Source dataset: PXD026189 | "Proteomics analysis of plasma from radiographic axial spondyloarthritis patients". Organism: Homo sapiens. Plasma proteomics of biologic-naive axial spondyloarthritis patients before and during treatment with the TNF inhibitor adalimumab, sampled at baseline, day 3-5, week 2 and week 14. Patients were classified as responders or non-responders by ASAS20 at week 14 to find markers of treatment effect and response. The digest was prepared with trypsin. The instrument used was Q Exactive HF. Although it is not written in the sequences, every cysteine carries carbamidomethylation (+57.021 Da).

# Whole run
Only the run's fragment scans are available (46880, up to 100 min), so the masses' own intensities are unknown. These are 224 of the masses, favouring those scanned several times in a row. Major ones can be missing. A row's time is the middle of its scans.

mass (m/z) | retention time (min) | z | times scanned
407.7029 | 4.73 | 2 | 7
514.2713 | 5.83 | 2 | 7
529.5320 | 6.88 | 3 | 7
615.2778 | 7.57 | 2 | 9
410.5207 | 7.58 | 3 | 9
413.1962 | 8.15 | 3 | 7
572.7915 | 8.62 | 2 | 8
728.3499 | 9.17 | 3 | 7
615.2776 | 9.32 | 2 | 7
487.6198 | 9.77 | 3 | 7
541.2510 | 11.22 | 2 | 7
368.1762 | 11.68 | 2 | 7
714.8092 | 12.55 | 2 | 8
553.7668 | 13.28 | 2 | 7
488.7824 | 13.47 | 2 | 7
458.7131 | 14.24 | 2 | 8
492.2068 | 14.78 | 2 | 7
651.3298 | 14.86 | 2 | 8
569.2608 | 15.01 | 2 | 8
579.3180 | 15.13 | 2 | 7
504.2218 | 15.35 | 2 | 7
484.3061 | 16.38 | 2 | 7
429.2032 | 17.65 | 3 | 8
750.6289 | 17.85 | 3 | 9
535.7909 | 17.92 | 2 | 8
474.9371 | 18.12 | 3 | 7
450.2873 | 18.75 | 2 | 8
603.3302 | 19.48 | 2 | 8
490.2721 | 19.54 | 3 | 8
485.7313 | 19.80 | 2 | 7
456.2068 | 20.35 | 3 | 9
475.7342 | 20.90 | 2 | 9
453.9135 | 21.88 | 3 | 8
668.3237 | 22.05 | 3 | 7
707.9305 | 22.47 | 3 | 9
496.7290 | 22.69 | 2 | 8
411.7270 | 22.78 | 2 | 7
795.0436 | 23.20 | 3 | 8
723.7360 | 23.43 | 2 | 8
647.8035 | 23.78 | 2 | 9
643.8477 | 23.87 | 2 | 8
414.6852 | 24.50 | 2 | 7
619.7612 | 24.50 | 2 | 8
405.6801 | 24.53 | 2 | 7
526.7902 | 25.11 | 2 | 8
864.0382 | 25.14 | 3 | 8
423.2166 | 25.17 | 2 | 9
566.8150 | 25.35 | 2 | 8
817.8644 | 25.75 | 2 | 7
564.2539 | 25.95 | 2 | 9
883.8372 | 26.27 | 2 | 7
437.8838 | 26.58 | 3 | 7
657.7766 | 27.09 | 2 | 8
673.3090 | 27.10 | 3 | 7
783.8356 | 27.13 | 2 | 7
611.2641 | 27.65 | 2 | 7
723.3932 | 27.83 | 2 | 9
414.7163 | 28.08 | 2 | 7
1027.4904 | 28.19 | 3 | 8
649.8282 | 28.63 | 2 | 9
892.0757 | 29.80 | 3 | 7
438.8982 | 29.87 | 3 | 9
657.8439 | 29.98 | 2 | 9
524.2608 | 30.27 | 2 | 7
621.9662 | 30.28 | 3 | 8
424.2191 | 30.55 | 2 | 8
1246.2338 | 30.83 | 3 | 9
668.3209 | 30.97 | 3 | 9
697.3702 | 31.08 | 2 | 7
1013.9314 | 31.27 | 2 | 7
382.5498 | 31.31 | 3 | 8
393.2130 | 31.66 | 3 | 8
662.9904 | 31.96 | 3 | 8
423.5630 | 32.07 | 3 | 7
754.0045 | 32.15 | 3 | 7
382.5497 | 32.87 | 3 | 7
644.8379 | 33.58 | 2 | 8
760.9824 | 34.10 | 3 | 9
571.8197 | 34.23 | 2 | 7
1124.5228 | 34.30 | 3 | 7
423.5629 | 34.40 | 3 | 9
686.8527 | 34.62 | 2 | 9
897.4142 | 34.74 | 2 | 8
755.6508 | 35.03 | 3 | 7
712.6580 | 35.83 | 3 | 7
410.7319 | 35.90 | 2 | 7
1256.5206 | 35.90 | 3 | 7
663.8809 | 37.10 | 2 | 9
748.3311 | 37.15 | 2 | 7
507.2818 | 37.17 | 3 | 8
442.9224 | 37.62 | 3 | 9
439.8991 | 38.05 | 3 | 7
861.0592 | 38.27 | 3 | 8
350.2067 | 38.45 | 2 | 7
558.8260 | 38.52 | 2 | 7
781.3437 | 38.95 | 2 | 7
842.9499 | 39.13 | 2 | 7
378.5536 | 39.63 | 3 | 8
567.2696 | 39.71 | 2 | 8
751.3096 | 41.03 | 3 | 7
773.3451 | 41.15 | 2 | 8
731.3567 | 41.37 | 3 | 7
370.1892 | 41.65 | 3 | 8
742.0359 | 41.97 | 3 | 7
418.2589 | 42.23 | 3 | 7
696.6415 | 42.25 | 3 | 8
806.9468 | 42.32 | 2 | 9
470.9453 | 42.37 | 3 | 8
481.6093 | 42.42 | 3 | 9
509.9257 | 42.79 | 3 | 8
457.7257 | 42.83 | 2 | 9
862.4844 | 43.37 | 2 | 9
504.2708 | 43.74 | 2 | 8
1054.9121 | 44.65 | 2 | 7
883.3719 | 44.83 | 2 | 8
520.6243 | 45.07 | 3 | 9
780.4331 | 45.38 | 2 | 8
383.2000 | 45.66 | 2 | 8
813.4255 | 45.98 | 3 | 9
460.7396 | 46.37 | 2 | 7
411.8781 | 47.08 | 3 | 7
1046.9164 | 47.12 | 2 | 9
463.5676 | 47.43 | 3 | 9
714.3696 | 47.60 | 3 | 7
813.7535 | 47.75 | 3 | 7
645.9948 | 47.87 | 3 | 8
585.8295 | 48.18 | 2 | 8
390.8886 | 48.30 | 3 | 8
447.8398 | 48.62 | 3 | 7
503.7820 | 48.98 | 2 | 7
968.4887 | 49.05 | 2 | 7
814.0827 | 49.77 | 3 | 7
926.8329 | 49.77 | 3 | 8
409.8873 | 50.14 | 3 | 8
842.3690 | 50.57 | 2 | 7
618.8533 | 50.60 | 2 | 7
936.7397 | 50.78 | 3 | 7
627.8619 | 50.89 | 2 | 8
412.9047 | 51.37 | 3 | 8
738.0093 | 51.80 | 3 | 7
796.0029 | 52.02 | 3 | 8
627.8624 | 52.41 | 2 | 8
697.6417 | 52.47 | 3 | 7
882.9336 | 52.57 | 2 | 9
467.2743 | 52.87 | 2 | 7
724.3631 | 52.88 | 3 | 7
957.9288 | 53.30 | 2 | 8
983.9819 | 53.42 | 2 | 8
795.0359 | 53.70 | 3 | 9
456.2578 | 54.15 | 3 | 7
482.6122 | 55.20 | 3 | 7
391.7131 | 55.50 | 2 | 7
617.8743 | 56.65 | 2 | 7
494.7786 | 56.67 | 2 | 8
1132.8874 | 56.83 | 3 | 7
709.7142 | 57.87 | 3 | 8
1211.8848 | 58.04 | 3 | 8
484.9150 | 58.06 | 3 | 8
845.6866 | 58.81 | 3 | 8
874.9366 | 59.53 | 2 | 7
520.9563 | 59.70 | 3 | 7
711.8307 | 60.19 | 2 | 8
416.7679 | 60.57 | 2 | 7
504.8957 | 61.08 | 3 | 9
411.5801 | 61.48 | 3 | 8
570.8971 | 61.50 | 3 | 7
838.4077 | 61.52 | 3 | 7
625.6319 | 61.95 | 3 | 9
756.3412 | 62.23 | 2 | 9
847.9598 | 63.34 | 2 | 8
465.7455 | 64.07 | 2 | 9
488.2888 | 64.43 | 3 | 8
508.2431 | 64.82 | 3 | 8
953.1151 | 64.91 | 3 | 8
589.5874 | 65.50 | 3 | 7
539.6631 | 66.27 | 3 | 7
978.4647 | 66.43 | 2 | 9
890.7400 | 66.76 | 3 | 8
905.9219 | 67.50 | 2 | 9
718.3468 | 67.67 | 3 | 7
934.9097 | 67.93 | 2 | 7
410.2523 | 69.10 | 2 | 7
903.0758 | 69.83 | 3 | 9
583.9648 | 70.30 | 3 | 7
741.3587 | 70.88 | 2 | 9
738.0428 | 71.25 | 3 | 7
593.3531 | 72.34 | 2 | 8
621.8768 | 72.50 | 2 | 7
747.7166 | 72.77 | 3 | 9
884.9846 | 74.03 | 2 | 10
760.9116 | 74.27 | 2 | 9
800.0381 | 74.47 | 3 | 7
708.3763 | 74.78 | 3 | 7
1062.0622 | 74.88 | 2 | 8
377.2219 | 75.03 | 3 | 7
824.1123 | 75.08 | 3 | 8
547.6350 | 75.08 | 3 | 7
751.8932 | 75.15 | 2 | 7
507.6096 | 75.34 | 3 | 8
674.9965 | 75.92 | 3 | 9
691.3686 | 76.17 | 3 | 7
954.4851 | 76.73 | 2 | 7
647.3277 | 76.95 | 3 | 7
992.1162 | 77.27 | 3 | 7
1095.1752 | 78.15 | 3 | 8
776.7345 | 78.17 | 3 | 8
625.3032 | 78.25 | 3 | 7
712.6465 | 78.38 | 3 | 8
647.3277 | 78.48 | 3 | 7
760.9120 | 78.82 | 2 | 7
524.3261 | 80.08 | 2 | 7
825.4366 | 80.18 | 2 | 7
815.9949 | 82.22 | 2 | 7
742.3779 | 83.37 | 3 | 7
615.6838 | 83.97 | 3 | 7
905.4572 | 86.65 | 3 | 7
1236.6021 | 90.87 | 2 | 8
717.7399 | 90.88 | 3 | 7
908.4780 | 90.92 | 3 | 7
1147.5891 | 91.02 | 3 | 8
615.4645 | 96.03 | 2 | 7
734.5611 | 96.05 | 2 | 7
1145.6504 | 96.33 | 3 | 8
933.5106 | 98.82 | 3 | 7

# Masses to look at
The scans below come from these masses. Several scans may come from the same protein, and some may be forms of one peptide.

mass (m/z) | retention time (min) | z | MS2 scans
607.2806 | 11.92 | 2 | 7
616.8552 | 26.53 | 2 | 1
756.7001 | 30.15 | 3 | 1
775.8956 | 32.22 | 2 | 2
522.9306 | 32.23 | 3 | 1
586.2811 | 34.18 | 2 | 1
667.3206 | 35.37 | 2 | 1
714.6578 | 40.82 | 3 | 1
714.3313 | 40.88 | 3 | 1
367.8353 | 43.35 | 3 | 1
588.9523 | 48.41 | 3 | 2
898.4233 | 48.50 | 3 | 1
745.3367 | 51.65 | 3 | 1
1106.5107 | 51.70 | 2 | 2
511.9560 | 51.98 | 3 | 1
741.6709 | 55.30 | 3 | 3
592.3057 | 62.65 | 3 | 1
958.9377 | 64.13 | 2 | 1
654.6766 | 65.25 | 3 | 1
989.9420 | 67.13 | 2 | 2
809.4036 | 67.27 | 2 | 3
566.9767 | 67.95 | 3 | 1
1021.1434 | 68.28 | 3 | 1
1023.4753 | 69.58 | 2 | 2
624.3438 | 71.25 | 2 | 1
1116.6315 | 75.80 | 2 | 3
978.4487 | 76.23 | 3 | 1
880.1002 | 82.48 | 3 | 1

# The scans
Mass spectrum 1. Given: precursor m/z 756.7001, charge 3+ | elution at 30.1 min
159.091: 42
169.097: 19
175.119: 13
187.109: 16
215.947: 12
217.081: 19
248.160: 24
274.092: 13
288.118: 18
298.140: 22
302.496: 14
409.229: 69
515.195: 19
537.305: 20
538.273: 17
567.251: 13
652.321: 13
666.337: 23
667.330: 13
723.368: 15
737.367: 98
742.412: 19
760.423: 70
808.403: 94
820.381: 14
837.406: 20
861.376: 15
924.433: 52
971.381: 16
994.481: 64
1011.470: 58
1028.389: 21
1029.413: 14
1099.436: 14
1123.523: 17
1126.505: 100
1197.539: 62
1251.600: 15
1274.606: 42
Peptide candidates: {"KATTVTGTPCQEWAAQEPHR": "99%"}
From: Apolipoprotein(a) (LPA, P08519)
Fragment annotation: 159.091 = immonium W, 175.119 = y1, 409.229 = y3, 515.195 = int PCQE, 538.273 = y4, 666.337 = y5, 737.367 = y6, 742.412 = b8-H2O, 760.423 = b8, 808.403 = y7, 994.481 = y8, 1123.523 = y9, 1251.600 = y10, 1274.606 = b12

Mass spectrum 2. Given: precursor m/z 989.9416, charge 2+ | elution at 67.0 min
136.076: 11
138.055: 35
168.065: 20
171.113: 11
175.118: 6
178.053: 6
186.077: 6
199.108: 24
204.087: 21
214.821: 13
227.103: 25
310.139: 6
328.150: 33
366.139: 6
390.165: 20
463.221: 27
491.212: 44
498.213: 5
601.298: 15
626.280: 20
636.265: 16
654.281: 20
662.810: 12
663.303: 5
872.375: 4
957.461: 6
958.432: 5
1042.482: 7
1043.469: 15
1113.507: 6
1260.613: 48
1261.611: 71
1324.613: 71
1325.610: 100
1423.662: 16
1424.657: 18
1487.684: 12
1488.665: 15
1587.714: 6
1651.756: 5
Peptide candidates: {"TPEYYPN(deam)AGLIM(ox)NYCR": "55%", "TPEYYPNAGLIM(ox)NYCR at M+1": "45%"}
Deamidation and a 13C precursor both add about 1 Da.
From: Apolipoprotein(a) (LPA, P08519)
Fragment annotation (top candidate): 136.076 = immonium Y, 171.113 = a2, 175.118 = y1, 199.108 = b2, 310.139 = b3-H2O, 328.150 = b3, 390.165 = int PEY, 463.221 = a4, 491.212 = b4, 498.213 = y3, 626.280 = a5, 636.265 = b5-H2O, 654.281 = b5, 663.303 = y11^2, 872.375 = y6, 1042.482 = y8, 1113.507 = y9, 1325.610 = y11, 1424.657 = y12-CH4SO, 1488.665 = y12

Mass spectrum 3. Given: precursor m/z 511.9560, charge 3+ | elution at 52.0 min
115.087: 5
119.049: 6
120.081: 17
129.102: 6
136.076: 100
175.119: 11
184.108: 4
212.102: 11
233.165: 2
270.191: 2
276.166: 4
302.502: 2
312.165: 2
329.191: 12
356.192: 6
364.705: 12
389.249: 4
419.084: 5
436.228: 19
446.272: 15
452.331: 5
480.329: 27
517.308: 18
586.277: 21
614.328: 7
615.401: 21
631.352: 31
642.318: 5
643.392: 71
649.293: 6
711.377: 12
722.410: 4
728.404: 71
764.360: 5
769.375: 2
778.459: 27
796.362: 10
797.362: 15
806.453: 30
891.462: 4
Peptide candidates: {"RIPLYYPNAGLTR": "99%"}
From: Apolipoprotein(a) (LPA, P08519)
Fragment annotation: 136.076 = immonium Y, 175.119 = y1, 184.108 = int PN-CO, 212.102 = int PN, 270.191 = b2, 276.166 = y2, 356.192 = y7-NH3^2, 364.705 = y7^2, 389.249 = y3, 446.272 = y4, 452.331 = a4, 480.329 = b4, 517.308 = y5, 614.328 = y6-NH3, 615.401 = a5, 631.352 = y6, 643.392 = b5, 711.377 = y7-NH3, 728.404 = y7, 778.459 = a6, 806.453 = b6, 891.462 = y8

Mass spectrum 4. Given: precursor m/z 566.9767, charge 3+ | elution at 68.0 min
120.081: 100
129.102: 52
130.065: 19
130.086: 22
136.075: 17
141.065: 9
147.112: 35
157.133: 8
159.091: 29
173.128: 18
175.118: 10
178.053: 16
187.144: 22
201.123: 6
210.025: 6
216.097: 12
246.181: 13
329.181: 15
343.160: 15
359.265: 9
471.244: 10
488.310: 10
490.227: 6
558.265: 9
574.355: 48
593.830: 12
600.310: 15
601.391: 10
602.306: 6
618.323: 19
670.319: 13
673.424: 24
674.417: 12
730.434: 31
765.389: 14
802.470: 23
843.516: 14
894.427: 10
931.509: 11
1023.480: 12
Peptide candidates: {"ANNNKQWLEIDLLK": "99%"}
From: Coagulation factor V (F5, P12259)
Fragment annotation: 129.102 = y1-H2O, 130.086 = y1-NH3, 147.112 = y1, 159.091 = immonium W, 187.144 = y3^2, 471.244 = int LEID, 488.310 = y4, 601.391 = y5, 670.319 = b6, 730.434 = y6, 843.516 = y7

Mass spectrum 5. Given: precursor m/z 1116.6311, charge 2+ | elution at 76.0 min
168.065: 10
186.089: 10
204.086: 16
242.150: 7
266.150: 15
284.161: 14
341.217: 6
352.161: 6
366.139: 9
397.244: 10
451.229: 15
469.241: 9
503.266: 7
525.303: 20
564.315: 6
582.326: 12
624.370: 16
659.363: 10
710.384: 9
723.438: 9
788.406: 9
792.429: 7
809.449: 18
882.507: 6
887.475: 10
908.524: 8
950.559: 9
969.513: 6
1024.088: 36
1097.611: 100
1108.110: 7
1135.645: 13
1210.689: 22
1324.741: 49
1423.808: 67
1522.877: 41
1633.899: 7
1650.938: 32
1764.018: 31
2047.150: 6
Peptide candidates: {"GQPSVLQVVNLPIVERPVCK": "99%"}
From: Prothrombin (F2, P00734)
Fragment annotation: 186.089 = b2, 242.150 = int LQ, 266.150 = int PSV-H2O, 284.161 = int PSV, 341.217 = int VLQ, 352.161 = b4-H2O, 397.244 = int PSVL, 451.229 = b5-H2O, 469.241 = b5, 503.266 = y4, 525.303 = int PSVLQ, 564.315 = b6-H2O, 582.326 = b6, 624.370 = int PSVLQV, 659.363 = y5, 710.384 = b7, 788.406 = y6, 792.429 = b8-NH3, 809.449 = b8, 882.507 = y15^2, 887.475 = y7, 908.524 = b9, 1024.088 = y18^2, 1097.611 = y9, 1108.110 = prec-NH3^2, 1135.645 = b11, 1210.689 = y10, 1324.741 = y11, 1423.808 = y12, 1522.877 = y13, 1633.899 = y14-NH3, 1650.938 = y14, 1764.018 = y15, 2047.150 = y18

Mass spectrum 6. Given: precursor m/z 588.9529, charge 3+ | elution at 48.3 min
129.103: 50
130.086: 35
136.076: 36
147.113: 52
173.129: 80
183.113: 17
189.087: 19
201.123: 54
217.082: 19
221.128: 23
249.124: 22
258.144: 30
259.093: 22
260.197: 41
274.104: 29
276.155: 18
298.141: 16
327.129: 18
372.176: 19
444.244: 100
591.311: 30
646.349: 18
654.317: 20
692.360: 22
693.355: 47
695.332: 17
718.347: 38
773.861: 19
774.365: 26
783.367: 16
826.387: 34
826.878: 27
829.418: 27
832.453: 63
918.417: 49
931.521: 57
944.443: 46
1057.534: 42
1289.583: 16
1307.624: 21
Peptide candidates: {"LSEGASYLDHTFPAEK": "99%"}
From: Coagulation factor V (F5, P12259)
Fragment annotation: 129.103 = y1-H2O, 130.086 = y1-NH3, 136.076 = immonium Y, 147.113 = y1, 173.129 = a2, 183.113 = b2-H2O, 189.087 = int SE-CO, 201.123 = b2, 217.082 = int SE, 221.128 = int TF-CO, 249.124 = int TF, 258.144 = y2-H2O, 274.104 = int SEG, 276.155 = y2, 298.141 = int PAE, 444.244 = y4, 591.311 = y5, 654.317 = y11^2, 692.360 = y6, 718.347 = y13^2, 773.861 = y14-H2O^2, 774.365 = y14-H2O^2 13C, 826.387 = y15^2, 829.418 = y7, 918.417 = b9-H2O, 944.443 = y8, 1057.534 = y9, 1307.624 = y11

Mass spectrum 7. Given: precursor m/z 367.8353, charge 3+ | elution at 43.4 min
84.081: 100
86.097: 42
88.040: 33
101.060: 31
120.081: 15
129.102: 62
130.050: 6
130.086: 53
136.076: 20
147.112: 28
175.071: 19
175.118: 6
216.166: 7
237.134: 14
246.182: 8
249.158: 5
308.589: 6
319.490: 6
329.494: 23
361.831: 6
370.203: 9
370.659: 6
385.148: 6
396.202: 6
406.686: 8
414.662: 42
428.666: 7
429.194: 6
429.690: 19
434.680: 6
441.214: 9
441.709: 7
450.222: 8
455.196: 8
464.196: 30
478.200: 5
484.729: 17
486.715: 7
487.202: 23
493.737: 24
Peptide candidates: no confident match

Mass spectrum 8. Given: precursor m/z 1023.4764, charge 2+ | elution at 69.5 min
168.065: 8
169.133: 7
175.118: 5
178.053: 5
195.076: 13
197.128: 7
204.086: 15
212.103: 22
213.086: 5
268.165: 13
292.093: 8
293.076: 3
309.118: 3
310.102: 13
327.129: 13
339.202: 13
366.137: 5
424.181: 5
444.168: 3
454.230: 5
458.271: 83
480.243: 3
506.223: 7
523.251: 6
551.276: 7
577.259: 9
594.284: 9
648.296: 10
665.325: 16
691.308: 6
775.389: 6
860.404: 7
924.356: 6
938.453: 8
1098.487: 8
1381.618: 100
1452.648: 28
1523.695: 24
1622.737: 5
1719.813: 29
Peptide candidates: {"NPDPVAAPWCYTTDPSVR": "99%"}
From: Apolipoprotein(a) (LPA, P08519)
Fragment annotation: 169.133 = int PV-CO, 175.118 = y1, 195.076 = b2-NH3, 197.128 = int PV, 212.103 = b2, 213.086 = int PD, 268.165 = int PVA, 309.118 = b3-H2O, 310.102 = b3-NH3, 327.129 = b3, 339.202 = int PVAA, 424.181 = b4, 444.168 = int PWC, 458.271 = y4, 480.243 = int PDPVA, 506.223 = b5-NH3, 523.251 = b5, 551.276 = int PDPVAA, 577.259 = b6-NH3, 594.284 = b6, 648.296 = b7-NH3, 665.325 = b7, 691.308 = y11^2, 775.389 = y7, 860.404 = y15^2, 938.453 = y8, 1098.487 = y9, 1381.618 = y11, 1452.648 = y12, 1523.695 = y13, 1622.737 = y14, 1719.813 = y15

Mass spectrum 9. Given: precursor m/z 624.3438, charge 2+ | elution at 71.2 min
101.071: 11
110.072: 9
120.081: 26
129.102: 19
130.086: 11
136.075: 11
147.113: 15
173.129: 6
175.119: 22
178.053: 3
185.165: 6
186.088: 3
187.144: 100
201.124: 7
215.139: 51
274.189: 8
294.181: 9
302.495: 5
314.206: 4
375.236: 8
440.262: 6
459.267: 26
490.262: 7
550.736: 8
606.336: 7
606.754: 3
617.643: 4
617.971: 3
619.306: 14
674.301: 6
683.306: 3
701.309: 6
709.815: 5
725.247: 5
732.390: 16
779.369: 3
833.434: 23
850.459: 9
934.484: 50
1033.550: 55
Peptide candidates: {"TIVTTLQ(deam)DSIR": "99%"}
From: Thrombospondin-1 (THBS1, P07996)
Fragment annotation: 173.129 = int VT-CO, 175.119 = y1, 187.144 = a2, 201.124 = int VT, 215.139 = b2, 314.206 = b3, 375.236 = y3, 490.262 = y4, 619.306 = y5, 732.390 = y6, 833.434 = y7, 934.484 = y8, 1033.550 = y9

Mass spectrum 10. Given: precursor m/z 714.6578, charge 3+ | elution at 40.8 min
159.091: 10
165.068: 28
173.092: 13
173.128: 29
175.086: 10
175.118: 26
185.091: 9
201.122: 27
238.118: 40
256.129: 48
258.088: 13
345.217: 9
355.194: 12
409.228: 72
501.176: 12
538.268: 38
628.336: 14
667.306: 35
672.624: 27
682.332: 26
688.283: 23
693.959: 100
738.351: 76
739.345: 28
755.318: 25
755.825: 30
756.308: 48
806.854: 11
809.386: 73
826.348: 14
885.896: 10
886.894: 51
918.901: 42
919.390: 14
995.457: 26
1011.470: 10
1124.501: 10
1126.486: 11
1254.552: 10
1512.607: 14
Compared with scan 1, this peptide measures about 126.13 Da lighter. The peaks in common include scan 1's y1, y3 and y4.
Peptide candidates: {"ATTVTGTPCQ(deam)EWAAQ(deam)EPHR": "70%", "ATTVTGTPCQEWAAQ(deam)EPHR at M+1": "25%"}
Deamidation and a 13C precursor both add about 1 Da.
From: Apolipoprotein(a) (LPA, P08519)
Fragment annotation (top candidate): 159.091 = immonium W, 173.092 = b2, 173.128 = int TV-CO, 175.118 = y1, 201.122 = int TV, 256.129 = b3-H2O, 258.088 = int PC, 355.194 = b4-H2O, 409.228 = y3, 538.268 = y4, 667.306 = y5, 738.351 = y6, 755.825 = y12^2, 809.386 = y7, 826.348 = y14-NH3^2, 995.457 = y8, 1124.501 = y9

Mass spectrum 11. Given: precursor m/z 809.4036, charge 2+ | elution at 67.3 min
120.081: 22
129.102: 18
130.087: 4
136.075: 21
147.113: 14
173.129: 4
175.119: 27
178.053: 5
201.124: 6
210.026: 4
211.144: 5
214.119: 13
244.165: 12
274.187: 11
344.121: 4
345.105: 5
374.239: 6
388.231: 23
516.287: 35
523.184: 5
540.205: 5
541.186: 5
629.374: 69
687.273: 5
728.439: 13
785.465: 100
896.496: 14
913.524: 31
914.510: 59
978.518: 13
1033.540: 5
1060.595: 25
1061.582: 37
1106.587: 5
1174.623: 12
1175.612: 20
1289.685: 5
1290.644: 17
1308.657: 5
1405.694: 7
Peptide candidates: {"GGVNDN(deam)FQGVLQNVR": "80%", "GGVNDNFQ(deam)GVLQNVR": "15%"}
The site of the modification is ambiguous.
From: Thrombospondin-1 (THBS1, P07996)
Fragment annotation (top candidate): 120.081 = immonium F, 175.119 = y1, 214.119 = b3, 274.187 = y2, 345.105 = int NDN(deam), 388.231 = y3, 516.287 = y4, 540.205 = b6-H2O, 541.186 = b6-NH3, 629.374 = y5, 687.273 = b7-H2O, 728.439 = y6, 785.465 = y7, 896.496 = y8-NH3, 913.524 = y8, 1060.595 = y9, 1175.612 = y10, 1290.644 = y11

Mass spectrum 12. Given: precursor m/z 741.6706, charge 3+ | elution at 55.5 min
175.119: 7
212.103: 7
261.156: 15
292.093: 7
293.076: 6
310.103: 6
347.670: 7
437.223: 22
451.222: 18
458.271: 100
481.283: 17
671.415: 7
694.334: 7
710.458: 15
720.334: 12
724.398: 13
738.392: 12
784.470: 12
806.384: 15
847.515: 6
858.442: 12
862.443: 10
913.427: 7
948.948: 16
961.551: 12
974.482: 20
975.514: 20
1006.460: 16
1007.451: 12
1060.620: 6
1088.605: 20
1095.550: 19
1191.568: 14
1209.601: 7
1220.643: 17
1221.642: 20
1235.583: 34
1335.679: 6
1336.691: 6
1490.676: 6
Peptide candidates: {"NPDAEIRPWCYTM(ox)DPSVR": "90%"}
From: Apolipoprotein(a) (LPA, P08519)
Fragment annotation: 175.119 = y1, 212.103 = b2, 310.103 = b3-NH3, 458.271 = y4, 720.334 = y6, 913.427 = y14^2, 948.948 = y15^2, 1006.460 = y16^2

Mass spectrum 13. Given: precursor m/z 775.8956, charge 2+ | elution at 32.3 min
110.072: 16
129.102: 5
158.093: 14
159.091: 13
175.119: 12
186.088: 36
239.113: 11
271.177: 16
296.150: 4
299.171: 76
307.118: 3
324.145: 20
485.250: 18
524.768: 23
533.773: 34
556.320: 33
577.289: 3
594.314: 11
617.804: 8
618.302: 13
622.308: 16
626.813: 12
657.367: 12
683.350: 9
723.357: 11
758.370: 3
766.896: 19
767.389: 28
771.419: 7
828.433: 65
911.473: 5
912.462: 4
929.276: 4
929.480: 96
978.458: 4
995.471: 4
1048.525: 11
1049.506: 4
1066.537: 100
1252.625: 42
Peptide candidates: {"NALWHTGNTPGQVR": "99%"}
From: Thrombospondin-1 (THBS1, P07996) (or a close relative)
Fragment annotation: 110.072 = immonium H, 158.093 = a2, 159.091 = immonium W, 175.119 = y1, 186.088 = b2, 239.113 = int HT, 271.177 = a3, 296.150 = int WH-CO, 299.171 = b3, 324.145 = int WH, 485.250 = b4, 524.768 = y10-H2O^2, 533.773 = y10^2, 556.320 = y5, 594.314 = a5, 617.804 = y11-H2O^2, 618.302 = y11-NH3^2, 622.308 = b5, 626.813 = y11^2, 657.367 = y6, 683.350 = y12^2, 723.357 = b6, 766.896 = prec-H2O^2, 828.433 = y8, 911.473 = y9-H2O, 912.462 = y9-NH3, 929.480 = y9, 995.471 = b9, 1048.525 = y10-H2O, 1049.506 = y10-NH3, 1066.537 = y10, 1252.625 = y11

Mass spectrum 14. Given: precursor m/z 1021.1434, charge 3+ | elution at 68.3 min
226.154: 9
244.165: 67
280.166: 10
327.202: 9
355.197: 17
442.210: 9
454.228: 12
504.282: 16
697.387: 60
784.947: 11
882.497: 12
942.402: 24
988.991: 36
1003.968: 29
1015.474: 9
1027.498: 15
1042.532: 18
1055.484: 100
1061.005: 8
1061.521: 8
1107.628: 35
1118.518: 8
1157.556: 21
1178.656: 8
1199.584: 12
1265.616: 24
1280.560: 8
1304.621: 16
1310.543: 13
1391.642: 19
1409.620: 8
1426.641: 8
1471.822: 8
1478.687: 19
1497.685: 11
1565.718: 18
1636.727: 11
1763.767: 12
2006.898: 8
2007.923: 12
Peptide candidates: {"KLFDYCDIPLCASSSFDCGKPQVEPK": "99%"}
From: Apolipoprotein(a) (LPA, P08519)
Fragment annotation: 226.154 = y2-H2O, 244.165 = y2, 355.197 = y3-H2O, 442.210 = int PLCA, 454.228 = int PQVE, 504.282 = b4, 697.387 = y6, 882.497 = y8, 942.402 = b7, 1003.968 = y18^2, 1015.474 = prec-NH3^3, 1042.532 = y9, 1055.484 = b8, 1157.556 = y10, 1265.616 = b10, 1304.621 = y11, 1391.642 = y12, 1409.620 = b24^2, 1478.687 = y13, 1565.718 = y14, 1636.727 = y15, 2006.898 = y18

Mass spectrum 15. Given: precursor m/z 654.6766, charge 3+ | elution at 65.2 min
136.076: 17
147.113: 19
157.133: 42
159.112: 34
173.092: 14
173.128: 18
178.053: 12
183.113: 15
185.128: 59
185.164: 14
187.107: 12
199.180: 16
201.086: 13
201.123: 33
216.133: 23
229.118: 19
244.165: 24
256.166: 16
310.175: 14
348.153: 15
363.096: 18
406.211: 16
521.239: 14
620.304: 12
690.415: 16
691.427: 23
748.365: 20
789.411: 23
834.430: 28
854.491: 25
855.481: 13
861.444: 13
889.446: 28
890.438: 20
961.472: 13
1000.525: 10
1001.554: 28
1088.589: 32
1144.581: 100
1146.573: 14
Peptide candidates: {"LAAEFASKPWIQVDMQK": "99%"}
From: Coagulation factor V (F5, P12259)
Fragment annotation: 147.113 = y1, 157.133 = a2, 173.092 = int AE-CO, 185.128 = b2, 201.086 = int AE, 216.133 = int SK, 256.166 = b3, 348.153 = int AEF, 406.211 = y3, 521.239 = y4, 620.304 = y5, 748.365 = y6, 789.411 = y13^2, 861.444 = y7, 889.446 = y15^2, 1144.581 = y9

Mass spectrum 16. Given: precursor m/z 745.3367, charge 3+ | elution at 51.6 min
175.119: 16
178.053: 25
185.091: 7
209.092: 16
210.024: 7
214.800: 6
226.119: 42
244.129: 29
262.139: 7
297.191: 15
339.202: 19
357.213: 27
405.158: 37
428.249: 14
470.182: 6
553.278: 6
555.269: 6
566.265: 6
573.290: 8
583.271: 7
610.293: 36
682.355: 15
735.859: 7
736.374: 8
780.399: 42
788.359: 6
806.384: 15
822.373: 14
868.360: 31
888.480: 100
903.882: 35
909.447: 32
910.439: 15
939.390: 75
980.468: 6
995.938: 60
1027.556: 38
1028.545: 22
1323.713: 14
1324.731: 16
Peptide candidates: {"DKLAACLEGNCAEGLGTNYR + a sodium ion in place of a proton (+21.982 Da) (site open)": "90%"}
From: Prothrombin (F2, P00734)
Fragment annotation: 175.119 = y1, 226.119 = b2-H2O, 244.129 = b2, 339.202 = b3-H2O, 357.213 = b3, 428.249 = b4, 610.293 = y5, 780.399 = y7, 868.360 = y15^2, 903.882 = y16^2, 909.447 = y8, 939.390 = y17^2, 995.938 = y18^2

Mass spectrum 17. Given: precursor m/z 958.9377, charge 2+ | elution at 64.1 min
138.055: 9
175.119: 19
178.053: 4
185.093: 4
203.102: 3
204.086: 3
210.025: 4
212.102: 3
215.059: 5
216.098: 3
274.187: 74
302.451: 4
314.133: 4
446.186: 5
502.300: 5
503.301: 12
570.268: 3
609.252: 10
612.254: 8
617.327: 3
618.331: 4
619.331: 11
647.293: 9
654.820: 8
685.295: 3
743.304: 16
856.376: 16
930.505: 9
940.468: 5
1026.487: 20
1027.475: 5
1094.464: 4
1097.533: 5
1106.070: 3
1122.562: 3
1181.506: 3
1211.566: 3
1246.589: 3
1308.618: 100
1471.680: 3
Peptide candidates: {"TTENYPNAGLIMNYCR": "99%"}
From: Apolipoprotein(a) (LPA, P08519)
Fragment annotation: 175.119 = y1, 185.093 = b2-H2O, 203.102 = b2, 212.102 = int PN, 314.133 = b3-H2O, 446.186 = b4, 609.252 = b5, 612.254 = y4, 654.820 = y11^2, 743.304 = y5, 856.376 = y6, 1026.487 = y8, 1097.533 = y9, 1211.566 = y10, 1308.618 = y11, 1471.680 = y12

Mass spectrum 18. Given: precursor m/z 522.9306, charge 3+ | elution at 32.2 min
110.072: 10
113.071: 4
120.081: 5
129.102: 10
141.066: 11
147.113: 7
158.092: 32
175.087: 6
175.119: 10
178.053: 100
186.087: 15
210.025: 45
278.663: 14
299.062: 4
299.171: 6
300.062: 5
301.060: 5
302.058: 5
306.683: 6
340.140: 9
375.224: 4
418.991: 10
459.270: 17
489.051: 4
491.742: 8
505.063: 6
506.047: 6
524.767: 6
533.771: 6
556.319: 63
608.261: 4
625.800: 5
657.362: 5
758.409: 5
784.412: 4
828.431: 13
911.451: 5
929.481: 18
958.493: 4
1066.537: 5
Compared with scan 13, this peptide measures about 15.99 Da heavier. The peaks in common include that scan's b3, y1, y5, y6, y8, y9, y10 and y10^2.
Peptide candidates: {"NALW(ox)HTGNTPGQVR": "90%"}
From: Thrombospondin-1 (THBS1, P07996) (or a close relative)
Fragment annotation: 110.072 = immonium H, 158.092 = a2, 175.119 = y1, 186.087 = b2, 278.663 = y5^2, 299.171 = b3, 340.140 = int W(ox)H, 459.270 = y4, 524.767 = y10-H2O^2, 533.771 = y10^2, 556.319 = y5, 625.800 = y11-H2O^2, 657.362 = y6, 828.431 = y8, 929.481 = y9, 1066.537 = y10

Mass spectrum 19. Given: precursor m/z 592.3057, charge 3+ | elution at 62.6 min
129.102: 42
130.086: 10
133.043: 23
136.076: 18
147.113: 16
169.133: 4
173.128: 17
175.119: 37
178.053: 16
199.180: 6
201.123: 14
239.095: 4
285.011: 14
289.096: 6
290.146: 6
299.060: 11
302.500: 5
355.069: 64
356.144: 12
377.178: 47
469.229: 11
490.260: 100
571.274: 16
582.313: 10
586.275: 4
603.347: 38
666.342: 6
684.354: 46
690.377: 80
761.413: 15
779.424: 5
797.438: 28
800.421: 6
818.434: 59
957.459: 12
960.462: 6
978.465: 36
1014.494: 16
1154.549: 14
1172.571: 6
Peptide candidates: {"KSPQ(deam)ELLCGASLISDR": "95%"}
From: Prothrombin (F2, P00734)
Fragment annotation: 133.043 = immonium C(cam), 173.128 = int SL-CO, 175.119 = y1, 201.123 = int SL, 289.096 = int CGA, 290.146 = y2, 356.144 = int PQ(deam)E, 377.178 = y3, 469.229 = int PQ(deam)EL, 490.260 = y4, 571.274 = b5, 582.313 = int PQ(deam)ELL, 603.347 = y5, 666.342 = b6-H2O, 684.354 = b6, 690.377 = y6, 761.413 = y7, 779.424 = b7-H2O, 797.438 = b7, 800.421 = y8-H2O, 818.434 = y8, 957.459 = b8, 960.462 = y9-H2O, 978.465 = y9, 1014.494 = b9, 1154.549 = b11-H2O, 1172.571 = b11

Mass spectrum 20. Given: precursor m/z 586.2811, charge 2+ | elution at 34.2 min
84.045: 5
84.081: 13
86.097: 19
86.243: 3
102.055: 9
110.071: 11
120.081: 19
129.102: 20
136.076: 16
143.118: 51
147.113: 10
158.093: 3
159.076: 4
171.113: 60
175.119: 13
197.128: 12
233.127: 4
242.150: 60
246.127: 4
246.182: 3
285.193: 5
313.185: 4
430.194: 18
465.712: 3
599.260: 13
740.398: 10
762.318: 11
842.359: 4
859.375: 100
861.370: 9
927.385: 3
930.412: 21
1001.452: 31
Peptide candidates: {"AVAAPYCYTR": "99%"}
From: Apolipoprotein(a) (LPA, P08519)
Fragment annotation: 136.076 = immonium Y, 143.118 = a2, 158.093 = y1-NH3, 171.113 = b2, 175.119 = y1, 242.150 = b3, 285.193 = a4, 313.185 = b4, 430.194 = y6^2, 465.712 = y7^2, 599.260 = y4, 762.318 = y5, 859.375 = y6, 930.412 = y7, 1001.452 = y8

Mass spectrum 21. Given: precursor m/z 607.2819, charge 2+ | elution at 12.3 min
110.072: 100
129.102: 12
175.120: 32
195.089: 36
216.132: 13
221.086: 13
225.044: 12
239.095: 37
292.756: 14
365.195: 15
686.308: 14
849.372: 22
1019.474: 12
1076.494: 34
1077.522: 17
Peptide candidates: {"HGGLYHENMR": "90%"}
From: Complement factor H (CFH, P08603)
Fragment annotation: 110.072 = immonium H, 175.120 = y1, 195.089 = b2, 365.195 = b4, 686.308 = y5, 849.372 = y6, 1019.474 = y8, 1076.494 = y9

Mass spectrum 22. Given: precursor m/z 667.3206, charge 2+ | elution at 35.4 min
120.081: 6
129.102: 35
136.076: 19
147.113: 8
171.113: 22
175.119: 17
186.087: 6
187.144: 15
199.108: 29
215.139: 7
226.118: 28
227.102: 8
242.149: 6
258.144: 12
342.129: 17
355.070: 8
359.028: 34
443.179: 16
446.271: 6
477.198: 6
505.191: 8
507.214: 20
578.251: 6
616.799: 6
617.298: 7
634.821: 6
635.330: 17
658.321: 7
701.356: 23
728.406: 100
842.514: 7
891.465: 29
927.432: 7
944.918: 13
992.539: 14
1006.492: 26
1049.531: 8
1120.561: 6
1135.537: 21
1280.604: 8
Peptide candidates: {"TPEN(deam)YPNAGLTR": "99%"}
From: Apolipoprotein(a) (LPA, P08519)
Fragment annotation: 136.076 = immonium Y, 171.113 = a2, 175.119 = y1, 186.087 = int NA, 187.144 = int LT-CO, 199.108 = b2, 215.139 = int LT, 227.102 = int PE, 242.149 = int AGL, 342.129 = int PEN(deam), 443.179 = b4, 446.271 = y4, 505.191 = int PEN(deam)Y, 616.799 = y11^2, 617.298 = y11^2 13C, 658.321 = prec-H2O^2, 728.406 = y7, 891.465 = y8, 1006.492 = y9, 1135.537 = y10

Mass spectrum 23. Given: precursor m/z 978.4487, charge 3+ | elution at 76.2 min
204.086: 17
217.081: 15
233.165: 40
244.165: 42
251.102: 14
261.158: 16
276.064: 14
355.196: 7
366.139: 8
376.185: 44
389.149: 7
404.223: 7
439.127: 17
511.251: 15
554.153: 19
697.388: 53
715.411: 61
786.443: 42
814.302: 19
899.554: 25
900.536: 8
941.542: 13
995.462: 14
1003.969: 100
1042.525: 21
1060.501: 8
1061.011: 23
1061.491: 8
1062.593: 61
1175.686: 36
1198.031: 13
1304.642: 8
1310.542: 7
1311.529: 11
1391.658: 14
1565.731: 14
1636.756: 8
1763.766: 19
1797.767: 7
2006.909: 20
Relative to scan 14, this peptide measures about 128.08 Da lighter. The peaks in common include scan 14's y6, y9, y11, y12, y14, y15, y18 and y18^2. Shifted by that mass: scan 14's b7 to 814.302 (b6 here).
Peptide candidates: {"LFDYCDIPLCASSSFDCGKPQVEPK": "90%"}
From: Apolipoprotein(a) (LPA, P08519)
Fragment annotation: 233.165 = a2, 244.165 = y2, 261.158 = b2, 276.064 = int CD, 355.196 = y3-H2O, 376.185 = b3, 389.149 = int CDI, 439.127 = int DYC, 554.153 = int DYCD, 697.388 = y6, 814.302 = b6, 995.462 = y18-NH3^2, 1003.969 = y18^2, 1042.525 = y9, 1060.501 = y19^2, 1198.031 = y21^2, 1304.642 = y11, 1391.658 = y12, 1565.731 = y14, 1636.756 = y15, 2006.909 = y18

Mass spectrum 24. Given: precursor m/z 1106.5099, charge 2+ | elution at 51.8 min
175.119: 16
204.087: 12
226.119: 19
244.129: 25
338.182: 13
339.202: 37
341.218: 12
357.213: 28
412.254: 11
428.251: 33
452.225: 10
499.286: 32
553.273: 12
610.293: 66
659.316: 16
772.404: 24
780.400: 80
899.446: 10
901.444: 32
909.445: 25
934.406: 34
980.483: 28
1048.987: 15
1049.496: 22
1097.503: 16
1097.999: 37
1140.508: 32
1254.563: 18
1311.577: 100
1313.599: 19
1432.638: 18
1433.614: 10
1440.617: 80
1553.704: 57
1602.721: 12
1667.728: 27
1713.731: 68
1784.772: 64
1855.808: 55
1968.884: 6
Compared with scan 16, this peptide measures about 21.98 Da lighter. Recurring here: scan 16's b2, b3, b4, y1, y5, y7 and y8.
Peptide candidates: {"DKLAACLEGNCAEGLGTNYR": "99%"}
From: Prothrombin (F2, P00734)
Fragment annotation: 175.119 = y1, 226.119 = b2-H2O, 244.129 = b2, 338.182 = y2, 339.202 = b3-H2O, 357.213 = b3, 428.251 = b4, 452.225 = y3, 499.286 = b5, 553.273 = y4, 610.293 = y5, 659.316 = b6, 772.404 = b7, 780.400 = y7, 901.444 = b8, 909.445 = y8, 980.483 = y9, 1048.987 = y19^2, 1049.496 = y19^2 13C, 1097.503 = prec-H2O^2, 1097.999 = prec-NH3^2, 1140.508 = y10, 1254.563 = y11, 1311.577 = y12, 1440.617 = y13, 1553.704 = y14, 1602.721 = b15, 1713.731 = y15, 1784.772 = y16, 1855.808 = y17, 1968.884 = y18

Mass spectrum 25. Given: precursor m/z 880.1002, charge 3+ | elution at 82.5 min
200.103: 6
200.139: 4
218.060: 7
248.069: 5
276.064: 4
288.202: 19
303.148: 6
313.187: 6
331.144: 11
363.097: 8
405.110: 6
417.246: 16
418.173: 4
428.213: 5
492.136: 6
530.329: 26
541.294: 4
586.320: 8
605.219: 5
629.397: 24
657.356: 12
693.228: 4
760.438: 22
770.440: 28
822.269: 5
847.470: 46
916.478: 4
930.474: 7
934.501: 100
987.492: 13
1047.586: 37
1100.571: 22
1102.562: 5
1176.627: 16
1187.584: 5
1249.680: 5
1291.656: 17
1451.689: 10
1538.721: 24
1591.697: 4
Peptide candidates: {"TKDLQAICGISCDELSSMVLELR": "99%"}
From: Thrombospondin-1 (THBS1, P07996)
Fragment annotation: 200.103 = int QA, 218.060 = int CG, 248.069 = int SC, 276.064 = int CD, 288.202 = y2, 313.187 = int LQA, 331.144 = int ICG, 363.097 = int SCD, 405.110 = int CDE, 417.246 = y3, 418.173 = int CGIS, 428.213 = int DLQA, 492.136 = int SCDE, 530.329 = y4, 586.320 = b5, 629.397 = y5, 657.356 = b6, 760.438 = y6, 770.440 = b7, 847.470 = y7, 930.474 = b8, 934.501 = y8, 987.492 = b9, 1047.586 = y9, 1100.571 = b10, 1176.627 = y10, 1291.656 = y11, 1451.689 = y12, 1538.721 = y13, 1591.697 = b14

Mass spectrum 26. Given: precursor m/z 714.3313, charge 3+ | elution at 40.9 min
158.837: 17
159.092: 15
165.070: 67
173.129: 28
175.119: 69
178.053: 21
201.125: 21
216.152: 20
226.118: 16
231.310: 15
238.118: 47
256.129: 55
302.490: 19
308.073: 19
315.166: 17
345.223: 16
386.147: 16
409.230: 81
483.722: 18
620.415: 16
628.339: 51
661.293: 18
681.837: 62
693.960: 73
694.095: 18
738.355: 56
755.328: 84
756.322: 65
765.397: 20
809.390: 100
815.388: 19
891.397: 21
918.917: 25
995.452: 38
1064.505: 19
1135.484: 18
Peptide candidates: {"ATTVTGTPCQEWAAQ(deam)EPHR": "85%"}
From: Apolipoprotein(a) (LPA, P08519)
Fragment annotation: 159.092 = immonium W, 175.119 = y1, 256.129 = b3-H2O, 386.147 = int PCQ, 409.230 = y3, 738.355 = y6, 755.328 = y12^2, 809.390 = y7

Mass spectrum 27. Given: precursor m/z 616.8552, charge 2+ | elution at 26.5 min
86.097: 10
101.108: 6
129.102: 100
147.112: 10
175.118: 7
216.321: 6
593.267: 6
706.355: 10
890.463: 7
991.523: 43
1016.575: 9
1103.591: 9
Peptide candidates: {"KITAIITQGCK": "99%"}
From: Coagulation factor V (F5, P12259)
Fragment annotation: 86.097 = immonium L/I, 101.108 = a1, 129.102 = y1-H2O, 147.112 = y1, 593.267 = y5, 706.355 = y6, 890.463 = y8, 991.523 = y9

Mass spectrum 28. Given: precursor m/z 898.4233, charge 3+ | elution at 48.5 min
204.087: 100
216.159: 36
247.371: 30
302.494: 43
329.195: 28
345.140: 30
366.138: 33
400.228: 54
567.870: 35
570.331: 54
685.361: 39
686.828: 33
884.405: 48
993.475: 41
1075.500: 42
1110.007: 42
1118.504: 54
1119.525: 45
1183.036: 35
Peptide candidates: {"LSEGASYLDHTFPAEKM(ox)DDAVAPGR": "90%"}
From: Coagulation factor V (F5, P12259)
Fragment annotation: 329.195 = y3, 345.140 = int SEGA, 400.228 = y4, 570.331 = y6, 685.361 = y7, 686.828 = y13^2, 993.475 = y18^2, 1075.500 = y10, 1110.007 = y20-NH3^2, 1118.504 = y20^2, 1183.036 = b22^2

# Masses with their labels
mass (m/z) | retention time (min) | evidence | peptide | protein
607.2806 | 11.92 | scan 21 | HGGLYHENMR | CFH
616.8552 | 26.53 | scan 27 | KITAIITQGCK | F5
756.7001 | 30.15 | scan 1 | KATTVTGTPCQEWAAQEPHR | LPA
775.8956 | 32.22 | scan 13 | NALWHTGNTPGQVR | THBS1 (or a close relative)
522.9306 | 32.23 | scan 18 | NALW(ox)HTGNTPGQVR | THBS1 (or a close relative)
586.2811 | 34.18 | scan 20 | AVAAPYCYTR | LPA
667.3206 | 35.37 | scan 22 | TPEN(deam)YPNAGLTR | LPA
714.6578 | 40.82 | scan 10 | ATTVTGTPCQ(deam)EWAAQ(deam)EPHR (uncertain) | LPA
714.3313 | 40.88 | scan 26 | ATTVTGTPCQEWAAQ(deam)EPHR | LPA
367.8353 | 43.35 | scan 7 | unknown | -
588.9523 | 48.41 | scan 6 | LSEGASYLDHTFPAEK | F5
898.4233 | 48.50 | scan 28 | LSEGASYLDHTFPAEKM(ox)DDAVAPGR | F5
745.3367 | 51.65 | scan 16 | DKLAACLEGNCAEGLGTNYR with a sodium ion in place of a proton (+21.982 Da); the site is not settled | F2
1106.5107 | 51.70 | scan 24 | DKLAACLEGNCAEGLGTNYR | F2
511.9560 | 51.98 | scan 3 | RIPLYYPNAGLTR | LPA
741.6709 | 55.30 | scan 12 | NPDAEIRPWCYTM(ox)DPSVR | LPA
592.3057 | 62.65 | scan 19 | KSPQ(deam)ELLCGASLISDR | F2
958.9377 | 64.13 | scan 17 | TTENYPNAGLIMNYCR | LPA
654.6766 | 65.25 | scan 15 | LAAEFASKPWIQVDMQK | F5
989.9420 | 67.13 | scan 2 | TPEYYPN(deam)AGLIM(ox)NYCR (uncertain) | LPA
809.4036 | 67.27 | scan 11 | GGVNDN(deam)FQGVLQNVR (site uncertain) | THBS1
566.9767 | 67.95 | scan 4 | ANNNKQWLEIDLLK | F5
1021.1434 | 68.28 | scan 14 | KLFDYCDIPLCASSSFDCGKPQVEPK | LPA
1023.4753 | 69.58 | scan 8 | NPDPVAAPWCYTTDPSVR | LPA
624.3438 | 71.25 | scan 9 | TIVTTLQ(deam)DSIR | THBS1
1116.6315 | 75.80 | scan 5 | GQPSVLQVVNLPIVERPVCK | F2
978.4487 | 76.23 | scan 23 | LFDYCDIPLCASSSFDCGKPQVEPK | LPA
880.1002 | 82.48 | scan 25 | TKDLQAICGISCDELSSMVLELR | THBS1

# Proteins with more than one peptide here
- Scans 1, 2, 3, 8, 10, 12, 14, 17, 20, 22, 23 and 26: 11 peptides of Apolipoprotein(a) (LPA, P08519). These scans cover residues 63-78, 82-91, 177-192, 991-1008, 1089-1100, 1105-1122, 1422-1434, 1732-1751 and 1789-1814 of its 2040 residues.
- Scans 4, 6, 15, 27 and 28: 5 peptides of Coagulation factor V (F5, P12259). These scans cover residues 122-146, 1953-1969, 2116-2129 and 2132-2142 of its 2224 residues.
- Scans 5, 16, 19 and 24: 3 peptides of Prothrombin (F2, P00734). These scans cover residues 98-117, 384-399 and 518-537 of its 622 residues.
- Scans 9, 11, 13, 18 and 25: 4 peptides of Thrombospondin-1 (THBS1, P07996). These scans cover residues 202-216, 263-285, 289-299 and 1078-1091 of its 1170 residues. 1 of the peptides could also come from a close relative.